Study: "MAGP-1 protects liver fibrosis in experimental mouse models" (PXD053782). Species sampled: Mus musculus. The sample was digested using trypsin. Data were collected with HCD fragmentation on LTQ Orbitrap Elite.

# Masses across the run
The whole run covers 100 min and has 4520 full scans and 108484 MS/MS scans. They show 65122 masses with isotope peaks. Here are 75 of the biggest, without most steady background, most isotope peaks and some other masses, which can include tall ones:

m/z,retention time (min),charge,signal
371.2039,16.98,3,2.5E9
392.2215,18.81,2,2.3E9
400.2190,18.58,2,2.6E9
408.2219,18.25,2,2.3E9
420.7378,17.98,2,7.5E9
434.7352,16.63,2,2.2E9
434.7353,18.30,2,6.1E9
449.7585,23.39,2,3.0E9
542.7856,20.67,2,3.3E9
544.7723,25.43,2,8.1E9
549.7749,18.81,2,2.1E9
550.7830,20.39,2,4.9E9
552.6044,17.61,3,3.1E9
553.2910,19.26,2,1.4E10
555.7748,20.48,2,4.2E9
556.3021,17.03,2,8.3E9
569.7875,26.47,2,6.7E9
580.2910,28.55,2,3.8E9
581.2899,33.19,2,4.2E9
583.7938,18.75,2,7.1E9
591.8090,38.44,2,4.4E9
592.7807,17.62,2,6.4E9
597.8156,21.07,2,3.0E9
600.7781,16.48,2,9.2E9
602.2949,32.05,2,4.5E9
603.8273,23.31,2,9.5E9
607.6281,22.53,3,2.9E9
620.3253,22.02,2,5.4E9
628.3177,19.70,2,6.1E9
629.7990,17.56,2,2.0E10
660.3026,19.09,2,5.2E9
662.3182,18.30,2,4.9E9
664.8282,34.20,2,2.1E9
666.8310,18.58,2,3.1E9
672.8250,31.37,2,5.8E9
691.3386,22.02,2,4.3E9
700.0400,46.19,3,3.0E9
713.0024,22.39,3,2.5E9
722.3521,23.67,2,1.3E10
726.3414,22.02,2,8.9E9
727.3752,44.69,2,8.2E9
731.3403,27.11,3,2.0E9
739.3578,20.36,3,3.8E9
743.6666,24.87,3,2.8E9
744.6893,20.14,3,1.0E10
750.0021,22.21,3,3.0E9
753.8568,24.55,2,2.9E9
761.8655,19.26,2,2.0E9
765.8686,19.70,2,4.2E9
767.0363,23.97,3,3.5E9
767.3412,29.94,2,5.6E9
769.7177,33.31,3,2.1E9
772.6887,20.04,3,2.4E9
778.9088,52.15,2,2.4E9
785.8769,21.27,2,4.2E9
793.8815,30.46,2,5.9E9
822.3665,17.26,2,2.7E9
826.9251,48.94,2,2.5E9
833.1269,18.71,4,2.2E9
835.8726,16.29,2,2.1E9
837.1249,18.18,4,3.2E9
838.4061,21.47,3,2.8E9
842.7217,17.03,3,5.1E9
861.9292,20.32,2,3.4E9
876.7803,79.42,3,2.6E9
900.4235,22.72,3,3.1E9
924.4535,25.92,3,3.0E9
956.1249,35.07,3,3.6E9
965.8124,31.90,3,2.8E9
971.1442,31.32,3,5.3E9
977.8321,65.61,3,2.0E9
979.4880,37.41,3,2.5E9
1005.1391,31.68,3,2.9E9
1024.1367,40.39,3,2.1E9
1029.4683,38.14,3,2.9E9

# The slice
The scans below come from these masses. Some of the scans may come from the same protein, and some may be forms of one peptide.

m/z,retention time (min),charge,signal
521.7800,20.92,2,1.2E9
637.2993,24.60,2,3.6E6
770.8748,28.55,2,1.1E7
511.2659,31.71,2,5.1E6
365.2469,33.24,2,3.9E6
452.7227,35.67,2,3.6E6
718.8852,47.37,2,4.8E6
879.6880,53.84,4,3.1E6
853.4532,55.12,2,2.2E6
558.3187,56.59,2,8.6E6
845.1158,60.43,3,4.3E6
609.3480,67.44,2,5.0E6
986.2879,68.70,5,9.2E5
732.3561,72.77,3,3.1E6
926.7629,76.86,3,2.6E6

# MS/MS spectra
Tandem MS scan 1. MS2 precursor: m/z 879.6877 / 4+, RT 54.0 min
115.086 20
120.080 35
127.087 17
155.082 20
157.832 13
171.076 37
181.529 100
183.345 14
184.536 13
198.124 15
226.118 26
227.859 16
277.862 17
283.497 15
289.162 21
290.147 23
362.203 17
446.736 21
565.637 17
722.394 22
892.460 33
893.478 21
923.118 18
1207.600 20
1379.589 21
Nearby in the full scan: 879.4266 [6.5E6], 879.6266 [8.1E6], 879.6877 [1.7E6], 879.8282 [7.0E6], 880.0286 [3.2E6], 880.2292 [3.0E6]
Marked peaks: -
Top hit: unknown

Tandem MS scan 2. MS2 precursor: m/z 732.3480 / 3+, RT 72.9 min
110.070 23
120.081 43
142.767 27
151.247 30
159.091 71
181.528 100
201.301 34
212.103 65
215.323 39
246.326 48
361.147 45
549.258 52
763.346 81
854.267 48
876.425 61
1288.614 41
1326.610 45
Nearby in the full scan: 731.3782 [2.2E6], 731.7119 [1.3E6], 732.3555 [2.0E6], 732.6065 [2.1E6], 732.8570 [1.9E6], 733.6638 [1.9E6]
Marked peaks: y7 (763.346), imm W (159.091), int PN (212.103), y8 (876.425), b5 (549.258), imm F (120.081), y11 (1288.614)
Top hit: LGQYSFPNPEWLDVSEDAK
Estimated probability: 60%
Other contenders: none of these (prob. 40%)
Source protein: MAP kinase-activated protein kinase 3 (Mapkapk3, Q3UMW7), if the peptide is right

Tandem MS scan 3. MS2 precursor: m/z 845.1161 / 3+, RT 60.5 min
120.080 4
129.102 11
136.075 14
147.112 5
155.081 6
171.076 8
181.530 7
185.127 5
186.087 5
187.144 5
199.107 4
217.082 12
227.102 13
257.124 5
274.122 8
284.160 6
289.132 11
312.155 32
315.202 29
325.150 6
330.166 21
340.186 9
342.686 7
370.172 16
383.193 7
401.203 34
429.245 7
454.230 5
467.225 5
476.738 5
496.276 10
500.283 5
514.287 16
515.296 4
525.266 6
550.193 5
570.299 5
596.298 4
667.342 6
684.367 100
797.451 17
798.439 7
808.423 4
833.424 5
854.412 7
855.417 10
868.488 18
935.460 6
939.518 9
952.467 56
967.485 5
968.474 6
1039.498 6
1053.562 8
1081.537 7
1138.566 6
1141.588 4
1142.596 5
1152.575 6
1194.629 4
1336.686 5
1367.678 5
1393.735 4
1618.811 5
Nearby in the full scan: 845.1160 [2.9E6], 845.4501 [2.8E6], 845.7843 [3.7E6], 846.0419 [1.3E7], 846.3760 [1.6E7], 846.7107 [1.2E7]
Marked peaks: y7 (684.367), b4 (401.203), b3-H2O (312.155), y3 (315.202), b3 (330.166), y9 (868.488), y8 (797.451), int PSAN (370.172), b5 (514.287), int PE (227.102), b2 (217.082), y1-H2O (129.102), int C[+57.0215]K (289.132), b5-H2O (496.276), y10 (939.518), int PEL (340.186), int LC[+57.0215] (274.122), y11 (1053.562), b4-H2O (383.193), y4 (429.245), y7^2 (342.686), int PELNA (525.266), y7-NH3 (667.342), b15^2 (833.424), int PELN (454.230), int NAA (257.124), b12 (1367.678), int IA (185.127), int NA (186.087), int PSANP (467.225), b10 M+1 (1142.596), y5 (500.283), y1 (147.112), int PE-CO (199.107), b10 (1141.588)
Top hit: DTIALLC[+57.0215]KPEPELNAAIPSANPAK
Estimated probability: 99%
Source protein: Programmed cell death 6-interacting protein (Pdcd6ip, Q9WU78)

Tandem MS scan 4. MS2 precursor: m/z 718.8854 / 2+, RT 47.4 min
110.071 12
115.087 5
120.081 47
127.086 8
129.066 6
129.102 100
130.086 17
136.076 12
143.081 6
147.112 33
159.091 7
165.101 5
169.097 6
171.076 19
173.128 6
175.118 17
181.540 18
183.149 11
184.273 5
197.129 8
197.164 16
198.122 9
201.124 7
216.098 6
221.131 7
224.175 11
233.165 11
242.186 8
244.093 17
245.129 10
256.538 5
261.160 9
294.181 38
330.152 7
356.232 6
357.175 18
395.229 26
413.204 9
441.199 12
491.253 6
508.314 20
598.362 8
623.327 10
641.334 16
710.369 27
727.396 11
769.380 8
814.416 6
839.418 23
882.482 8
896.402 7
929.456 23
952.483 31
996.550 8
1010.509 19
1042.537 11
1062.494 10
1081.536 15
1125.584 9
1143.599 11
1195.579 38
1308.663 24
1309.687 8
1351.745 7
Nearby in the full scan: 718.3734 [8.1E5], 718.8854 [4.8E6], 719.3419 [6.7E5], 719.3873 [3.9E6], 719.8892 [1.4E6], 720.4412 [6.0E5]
Marked peaks: y1-H2O (129.102), imm F (120.081), y2 (294.181), y10 (1195.579), y1 (147.112), y8 (952.483), y6 (710.369), y3 (395.229), y11 (1308.663), y7 (839.418), b8 (929.456), y4 (508.314), int LNE (357.175), int NE (244.093), y1-NH3 (130.086), y9 (1081.536), b6 (727.396), b10 (1143.599), b2-H2O (224.175), b9 (1042.537), b10-H2O (1125.584), b2 (242.186), b5 (598.362), int NE-CO (216.098), b3 (356.232)
Top hit: KLNELESDLTFK
Estimated probability: 99%
Source protein: Pyridoxal-dependent decarboxylase domain-containing protein 1 (Pdxdc1, Q99K01)

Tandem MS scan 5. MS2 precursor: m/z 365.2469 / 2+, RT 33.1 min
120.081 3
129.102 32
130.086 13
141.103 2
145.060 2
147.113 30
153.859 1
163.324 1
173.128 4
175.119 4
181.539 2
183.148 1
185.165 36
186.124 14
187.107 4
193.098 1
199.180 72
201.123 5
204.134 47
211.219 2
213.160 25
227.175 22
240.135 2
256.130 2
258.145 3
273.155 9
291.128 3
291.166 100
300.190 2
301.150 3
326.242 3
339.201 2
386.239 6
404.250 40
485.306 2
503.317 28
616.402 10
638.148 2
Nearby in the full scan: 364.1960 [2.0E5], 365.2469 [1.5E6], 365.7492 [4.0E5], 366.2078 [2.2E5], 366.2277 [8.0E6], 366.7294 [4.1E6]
Marked peaks: y3 (291.166), a2 (199.180), y2 (204.134), y4 (404.250), int LV-CO (185.165), y1-H2O (129.102), y1 (147.113), y5 (503.317), int LV (213.160), b2 (227.175), y2-H2O (186.124), y1-NH3 (130.086), y6 (616.402), y3-H2O (273.155), y4-H2O (386.239), int LS (201.123), y2-NH3 (187.107), int LS-CO (173.128), b3 (326.242), int LSG (258.145), int LSG-H2O (240.135), y5-H2O (485.306), y6-NH3^2 (300.190), int SG (145.060)
Top hit: LLVLSGK
Estimated probability: 50%
Other contenders: ILVLSGK (prob. 50%)
Mass alone cannot separate the I and L versions.
Source protein: Cytosolic Fe-S cluster assembly factor NUBP1 (Nubp1, Q9R060) (or a close relative)

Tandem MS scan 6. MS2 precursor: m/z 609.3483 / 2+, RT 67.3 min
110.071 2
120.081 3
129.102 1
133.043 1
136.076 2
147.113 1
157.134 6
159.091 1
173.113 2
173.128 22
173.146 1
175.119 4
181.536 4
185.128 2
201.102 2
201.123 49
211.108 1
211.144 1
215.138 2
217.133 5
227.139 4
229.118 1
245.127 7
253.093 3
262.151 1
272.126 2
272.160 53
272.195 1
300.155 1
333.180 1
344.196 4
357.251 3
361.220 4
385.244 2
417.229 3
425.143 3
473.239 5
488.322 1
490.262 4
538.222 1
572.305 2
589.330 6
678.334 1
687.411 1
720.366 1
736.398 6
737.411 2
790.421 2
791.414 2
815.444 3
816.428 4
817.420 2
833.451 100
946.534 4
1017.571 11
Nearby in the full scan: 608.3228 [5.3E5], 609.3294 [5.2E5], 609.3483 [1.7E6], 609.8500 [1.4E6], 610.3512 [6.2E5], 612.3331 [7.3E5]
Marked peaks: y7 (833.451), b3 (272.160), b2 (201.123), a2 (173.128), y9 (1017.571), y2-NH3 (245.127), y6 (736.398), int LA-CO (157.134), y5 (589.330), y4-NH3 (473.239), y1 (175.119), y3 (361.220), y7-NH3 (816.428), y3-NH3 (344.196), y8 (946.534), y4 (490.262), a4 (357.251), y7^2 (417.229), y7-H2O (815.444), imm F (120.081), y5-NH3 (572.305), b4 (385.244), int LA (185.128), int IP (211.144), int VE-H2O (211.108), y2 (262.151), int VE (229.118)
Top hit: SLAIPFVEVSR
Estimated probability: 99%
Source protein: Indoleamine 2,3-dioxygenase 2 (Ido2, Q8R0V5)

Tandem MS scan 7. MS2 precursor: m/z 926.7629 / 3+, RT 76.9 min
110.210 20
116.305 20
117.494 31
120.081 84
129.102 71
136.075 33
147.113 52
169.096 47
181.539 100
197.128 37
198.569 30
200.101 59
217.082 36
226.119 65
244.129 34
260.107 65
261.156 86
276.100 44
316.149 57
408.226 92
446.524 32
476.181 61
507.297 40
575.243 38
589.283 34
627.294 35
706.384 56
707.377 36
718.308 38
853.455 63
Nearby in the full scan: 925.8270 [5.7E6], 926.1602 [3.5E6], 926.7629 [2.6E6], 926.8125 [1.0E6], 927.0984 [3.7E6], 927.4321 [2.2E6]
Marked peaks: y3 (408.226), y2 (261.156), imm F (120.081), y1-H2O (129.102), int VC[+57.0215] (260.107), y7 (853.455), b4 (476.181), int AQ (200.101), b3 (316.149), y6 (706.384), y1 (147.113), int M[+15.9949]Q (276.100), y4 (507.297), b5 (575.243), b2 (217.082), y2-NH3 (244.129)
Top hit: TDVC[+57.0215]VFAAQEDLETM[+15.9949]QAFAQVFNK
Estimated probability: 90%
Source protein: eIF5-mimic protein 2 (Bzw1, Q9CQC6)

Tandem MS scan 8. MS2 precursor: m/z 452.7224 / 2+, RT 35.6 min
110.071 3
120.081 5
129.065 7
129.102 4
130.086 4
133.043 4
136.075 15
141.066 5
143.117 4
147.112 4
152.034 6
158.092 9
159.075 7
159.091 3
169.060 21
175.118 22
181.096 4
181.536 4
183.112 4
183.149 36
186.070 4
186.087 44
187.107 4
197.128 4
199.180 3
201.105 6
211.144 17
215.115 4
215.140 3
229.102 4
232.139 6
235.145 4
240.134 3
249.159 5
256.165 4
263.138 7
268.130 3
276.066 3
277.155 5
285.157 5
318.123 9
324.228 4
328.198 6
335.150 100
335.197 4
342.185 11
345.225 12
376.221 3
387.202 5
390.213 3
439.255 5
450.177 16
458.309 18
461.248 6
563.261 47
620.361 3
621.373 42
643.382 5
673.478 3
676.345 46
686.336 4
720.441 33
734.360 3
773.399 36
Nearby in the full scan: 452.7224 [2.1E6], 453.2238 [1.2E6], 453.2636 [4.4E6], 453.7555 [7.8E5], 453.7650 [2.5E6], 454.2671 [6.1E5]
Marked peaks: y2 (335.150), y4 (563.261), y5 (676.345), y6 (773.399), int PL-CO (183.149), y1 (175.118), int PL (211.144), y3 (450.177), b3 (342.185), y1-NH3 (158.092), y2-NH3 (318.123), a2 (201.105), int PLLD (439.255), y6^2 (387.202), imm C(cam) (133.043), b2 (229.102), int PLL (324.228), int DC[+57.0215] (276.066)
Top hit: MPLLDC[+57.0215]R
Estimated probability: 99%
Source protein: Indoleamine 2,3-dioxygenase 2 (Ido2, Q8R0V5)
Further peaks fit a co-eluting peptide: GQVYILGR (2+, m/z 453.26): b2 (186.087), y2 (232.139), b3 (285.157), y3 (345.225), y4 (458.309), y5 (621.373), y6 (720.441)

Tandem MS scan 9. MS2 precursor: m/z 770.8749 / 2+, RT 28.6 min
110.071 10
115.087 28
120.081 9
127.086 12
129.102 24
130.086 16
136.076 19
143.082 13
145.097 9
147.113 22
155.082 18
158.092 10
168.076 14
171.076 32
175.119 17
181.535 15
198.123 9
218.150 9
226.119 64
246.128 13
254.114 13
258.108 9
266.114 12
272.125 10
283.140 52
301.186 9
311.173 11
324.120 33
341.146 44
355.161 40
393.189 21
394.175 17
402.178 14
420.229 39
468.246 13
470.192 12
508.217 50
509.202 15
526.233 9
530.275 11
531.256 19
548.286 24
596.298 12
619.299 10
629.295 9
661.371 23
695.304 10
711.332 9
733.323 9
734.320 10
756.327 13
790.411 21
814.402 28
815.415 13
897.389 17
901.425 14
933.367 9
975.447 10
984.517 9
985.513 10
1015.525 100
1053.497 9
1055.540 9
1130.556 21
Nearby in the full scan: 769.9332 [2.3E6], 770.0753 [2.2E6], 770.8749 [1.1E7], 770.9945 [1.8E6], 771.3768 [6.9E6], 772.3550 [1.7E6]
Marked peaks: y8 (1015.525), int PQ (226.119), b3 (283.140), b5-H2O (508.217), int PQD (341.146), int PQE (355.161), y3 (420.229), y4 (548.286), y1-H2O (129.102), y5 (661.371), y1 (147.113), b4-H2O (393.189), y6 (790.411), y9 (1130.556), y4-NH3 (531.256), int GP (155.082), b4-NH3 (394.175), y1-NH3 (130.086), b5-NH3 (509.202), b2-H2O (168.076), int LQC[+57.0215] (402.178), int PQEL (468.246), b3-NH3 (266.114), int GP-CO (127.086), int DPQE (470.192), y4-H2O (530.275), a2 (158.092), int PQDPQE (695.304), b9-H2O (975.447), int PQ-CO (198.123), int QE (258.108), b7-H2O (733.323)
Top hit: QGPQDPQELQC[+57.0215]IK
Estimated probability: 99%
Source protein: Retinoic acid receptor responder protein 2 (Rarres2, Q9DD06)

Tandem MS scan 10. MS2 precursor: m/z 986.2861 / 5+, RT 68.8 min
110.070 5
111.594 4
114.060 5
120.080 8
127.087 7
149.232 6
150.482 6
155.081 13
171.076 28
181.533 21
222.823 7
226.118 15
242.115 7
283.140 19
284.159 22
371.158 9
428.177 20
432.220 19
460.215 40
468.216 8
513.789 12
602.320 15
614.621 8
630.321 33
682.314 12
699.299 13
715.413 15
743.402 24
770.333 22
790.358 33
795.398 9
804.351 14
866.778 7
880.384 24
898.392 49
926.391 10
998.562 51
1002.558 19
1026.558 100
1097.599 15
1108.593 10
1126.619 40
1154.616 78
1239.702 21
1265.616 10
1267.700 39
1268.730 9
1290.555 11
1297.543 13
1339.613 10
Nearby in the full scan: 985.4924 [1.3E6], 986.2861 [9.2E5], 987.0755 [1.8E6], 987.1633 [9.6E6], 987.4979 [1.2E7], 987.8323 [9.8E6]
Marked peaks: -
Top hit: unknown

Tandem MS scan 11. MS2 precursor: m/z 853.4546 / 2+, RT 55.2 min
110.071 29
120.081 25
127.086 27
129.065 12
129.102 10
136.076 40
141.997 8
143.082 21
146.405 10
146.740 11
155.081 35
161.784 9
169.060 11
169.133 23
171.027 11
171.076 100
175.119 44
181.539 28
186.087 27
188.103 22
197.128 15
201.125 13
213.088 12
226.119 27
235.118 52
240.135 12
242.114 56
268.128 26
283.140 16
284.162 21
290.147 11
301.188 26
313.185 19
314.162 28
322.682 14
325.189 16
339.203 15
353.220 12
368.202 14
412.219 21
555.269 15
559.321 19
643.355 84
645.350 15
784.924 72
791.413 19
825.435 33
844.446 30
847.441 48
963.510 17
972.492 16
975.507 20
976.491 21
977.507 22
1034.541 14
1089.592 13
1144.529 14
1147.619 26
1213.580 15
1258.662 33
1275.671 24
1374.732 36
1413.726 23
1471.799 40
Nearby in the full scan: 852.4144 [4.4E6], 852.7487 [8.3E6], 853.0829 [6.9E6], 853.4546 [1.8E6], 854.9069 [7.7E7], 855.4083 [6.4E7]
Marked peaks: y14^2 (784.924), b2 (235.118), y1 (175.119), y13 (1471.799), y12 (1374.732), y11-NH3 (1258.662), p-H2O^2 (844.446), imm H (110.071), b3-H2O (314.162), y10 (1147.619), imm F (120.081), y11 (1275.671), int QLA (313.185), y5 (559.321), int PVQ (325.189), y9 (1034.541), y2 (290.147)
Top hit: HPPVQLAFQEIGVDR
Estimated probability: 99%
Source protein: Retinoic acid receptor responder protein 2 (Rarres2, Q9DD06)

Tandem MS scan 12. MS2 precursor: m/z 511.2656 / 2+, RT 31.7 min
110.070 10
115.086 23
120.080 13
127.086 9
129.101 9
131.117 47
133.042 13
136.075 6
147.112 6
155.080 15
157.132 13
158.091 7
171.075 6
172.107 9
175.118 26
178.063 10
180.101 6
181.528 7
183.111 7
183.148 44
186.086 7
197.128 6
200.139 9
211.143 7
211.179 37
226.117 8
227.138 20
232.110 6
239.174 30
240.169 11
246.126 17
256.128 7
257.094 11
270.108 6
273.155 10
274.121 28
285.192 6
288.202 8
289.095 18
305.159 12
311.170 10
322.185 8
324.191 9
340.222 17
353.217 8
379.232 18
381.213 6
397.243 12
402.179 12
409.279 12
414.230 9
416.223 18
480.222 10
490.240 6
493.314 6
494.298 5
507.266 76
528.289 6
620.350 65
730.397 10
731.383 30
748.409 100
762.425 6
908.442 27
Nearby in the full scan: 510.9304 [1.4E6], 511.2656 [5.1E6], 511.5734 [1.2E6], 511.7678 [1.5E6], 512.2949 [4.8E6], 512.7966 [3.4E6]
Marked peaks: y6 (748.409), y4 (507.266), y5 (620.350), y6-NH3 (731.383), b2 (274.121), y7 (908.442), y1 (175.118), int C[+57.0215]Q (289.095), a2 (246.126), imm C(cam) (133.042), imm F (120.080), y2-NH3 (305.159), b3 (402.179), y2 (322.185), int GQ (186.086), y1-NH3 (158.091), y4-NH3 (490.240)
Top hit: LC[+57.0215]QIGQFR
Estimated probability: 70%
Other contenders: LC[+57.0215]QLGQFR (prob. 25%)
Mass alone cannot separate the I and L versions.
Source protein: ADAMTS-like protein 1 (Adamtsl1, Q8BLI0) (or a close relative)

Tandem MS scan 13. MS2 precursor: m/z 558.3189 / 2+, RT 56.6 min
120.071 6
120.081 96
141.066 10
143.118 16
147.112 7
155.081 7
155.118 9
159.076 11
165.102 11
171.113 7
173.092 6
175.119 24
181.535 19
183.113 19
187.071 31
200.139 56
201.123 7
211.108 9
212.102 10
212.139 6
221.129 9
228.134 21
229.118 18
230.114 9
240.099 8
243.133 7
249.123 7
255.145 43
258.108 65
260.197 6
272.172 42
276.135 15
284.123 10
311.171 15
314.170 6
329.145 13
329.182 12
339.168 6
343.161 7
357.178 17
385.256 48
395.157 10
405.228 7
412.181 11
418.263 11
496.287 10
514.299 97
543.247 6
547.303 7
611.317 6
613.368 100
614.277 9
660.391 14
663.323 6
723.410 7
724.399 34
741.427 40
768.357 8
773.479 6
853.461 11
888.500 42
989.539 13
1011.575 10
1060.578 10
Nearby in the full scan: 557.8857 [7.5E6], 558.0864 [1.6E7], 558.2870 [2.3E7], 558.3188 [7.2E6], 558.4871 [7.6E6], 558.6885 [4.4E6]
Marked peaks: a2 (200.139), y8 (888.500), b2 (228.134), y6 (660.391), y4 (418.263), b2-NH3 (211.108), y1 (147.112), y5 (547.303), b3 (343.161), y2 (260.197), y7 (773.479)
Top hit: NIDILESAIK
Estimated probability: 99%
Source protein: Vascular non-inflammatory molecule 3 (Vnn3, Q9QZ25)
Further peaks fit a co-eluting peptide: ADAVQEATFQVELPR (3+, m/z 558.62): y1 (175.119), b2 (187.071), b3 (258.108), y2 (272.172), b4 (357.178), y3 (385.256), y4 (514.299), y5 (613.368), b6 (614.277), y6 (741.427), y8 (989.539), y9 (1060.578)

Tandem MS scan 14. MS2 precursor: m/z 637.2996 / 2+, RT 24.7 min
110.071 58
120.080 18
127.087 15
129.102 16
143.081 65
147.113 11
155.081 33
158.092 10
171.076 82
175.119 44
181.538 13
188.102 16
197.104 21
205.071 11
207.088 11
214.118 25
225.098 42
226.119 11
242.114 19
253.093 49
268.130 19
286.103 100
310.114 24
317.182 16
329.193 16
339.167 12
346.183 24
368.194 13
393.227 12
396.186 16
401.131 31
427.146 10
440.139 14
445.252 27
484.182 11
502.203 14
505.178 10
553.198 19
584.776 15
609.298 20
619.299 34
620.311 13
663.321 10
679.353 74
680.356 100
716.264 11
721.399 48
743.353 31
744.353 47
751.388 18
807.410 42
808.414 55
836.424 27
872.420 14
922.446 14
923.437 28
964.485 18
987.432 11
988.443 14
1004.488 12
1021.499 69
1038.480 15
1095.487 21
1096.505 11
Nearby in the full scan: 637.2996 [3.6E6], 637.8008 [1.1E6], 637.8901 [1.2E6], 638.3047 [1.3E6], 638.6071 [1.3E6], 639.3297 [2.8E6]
Marked peaks: y9 (1021.499), imm H (110.071), b2 (253.093), y6 (721.399), y1 (175.119), a2 (225.098), y7 (836.424), y4 (445.252), y3 (346.183), b3 (310.114), b5 (553.198), y8 (964.485), y9-NH3 (1004.488), b6 (716.264), y1-NH3 (158.092)
Top hit: S[+27.9949]HGQDYLVGNR
Estimated probability: 60%
Other contenders: [+27.9949]-SHGQDYLVGNR (prob. 25%); none of these (prob. 15%)
Localization is not certain.
Source protein: Glutathione S-transferase A1 (Gsta1, P13745) (or a close relative)

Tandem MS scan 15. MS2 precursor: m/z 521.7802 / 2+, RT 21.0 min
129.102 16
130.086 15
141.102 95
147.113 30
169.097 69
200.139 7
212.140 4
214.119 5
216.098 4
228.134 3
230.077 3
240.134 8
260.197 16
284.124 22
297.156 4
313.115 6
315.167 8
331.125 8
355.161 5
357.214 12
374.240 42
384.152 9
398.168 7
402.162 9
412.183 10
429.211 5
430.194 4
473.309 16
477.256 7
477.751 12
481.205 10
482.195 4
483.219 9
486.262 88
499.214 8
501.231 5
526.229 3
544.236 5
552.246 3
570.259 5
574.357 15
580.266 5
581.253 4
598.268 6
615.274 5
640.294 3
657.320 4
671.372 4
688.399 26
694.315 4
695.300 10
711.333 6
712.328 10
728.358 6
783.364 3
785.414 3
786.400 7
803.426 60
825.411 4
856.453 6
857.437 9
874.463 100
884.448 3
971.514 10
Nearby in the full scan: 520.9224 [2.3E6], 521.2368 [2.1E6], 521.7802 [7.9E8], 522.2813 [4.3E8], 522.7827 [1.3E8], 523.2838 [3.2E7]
Marked peaks: y8 (874.463), a2 (141.102), y9^2 (486.262), b2 (169.097), y1 (147.113), y2 (260.197), y1-H2O (129.102), y1-NH3 (130.086), y9-NH3^2 (477.751), b5-NH3 (481.205), y9 (971.514), y8-NH3 (857.437), int SQD (331.125), y9-H2O^2 (477.256), y8-H2O (856.453), int SQD-H2O (313.115), int SQ (216.098), b8 (783.364)
Top hit: APNSQDGILK
Estimated probability: 90%
Source protein: BEN domain-containing protein 6 (Bend6, Q6PFX2)

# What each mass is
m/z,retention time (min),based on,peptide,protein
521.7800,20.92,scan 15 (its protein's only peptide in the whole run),APNSQDGILK,Bend6 (rests on one peptide)
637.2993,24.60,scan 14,S[+27.9949]HGQDYLVGNR (site uncertain),Gsta1 (or a close relative)
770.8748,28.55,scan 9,QGPQDPQELQC[+57.0215]IK,Rarres2
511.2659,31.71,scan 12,LC[+57.0215]QIGQFR (I or L uncertain),Adamtsl1 (or a close relative)
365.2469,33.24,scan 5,LLVLSGK (I or L uncertain),Nubp1 (or a close relative)
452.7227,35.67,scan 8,MPLLDC[+57.0215]R,Ido2
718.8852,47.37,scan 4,KLNELESDLTFK,Pdxdc1
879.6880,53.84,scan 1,unlabelled,-
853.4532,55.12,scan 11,HPPVQLAFQEIGVDR,Rarres2
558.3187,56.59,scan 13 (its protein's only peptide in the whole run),NIDILESAIK,Vnn3 (rests on one peptide)
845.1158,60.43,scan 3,DTIALLC[+57.0215]KPEPELNAAIPSANPAK,Pdcd6ip
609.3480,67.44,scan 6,SLAIPFVEVSR,Ido2
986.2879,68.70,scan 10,unlabelled,-
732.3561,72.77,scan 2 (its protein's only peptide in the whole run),LGQYSFPNPEWLDVSEDAK (uncertain),"Mapkapk3, if the peptide is right (rests on one peptide)"
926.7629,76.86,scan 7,TDVC[+57.0215]VFAAQEDLETM[+15.9949]QAFAQVFNK,Bzw1

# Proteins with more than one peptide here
- Scans 6 and 8: 2 peptides of Indoleamine 2,3-dioxygenase 2 (Ido2, Q8R0V5). These scans cover residues 66-72 and 110-120 of its 405 residues.
- Scans 9 and 11: 2 peptides of Retinoic acid receptor responder protein 2 (Rarres2, Q9DD06). These scans cover residues 42-56 and 124-136 of its 162 residues.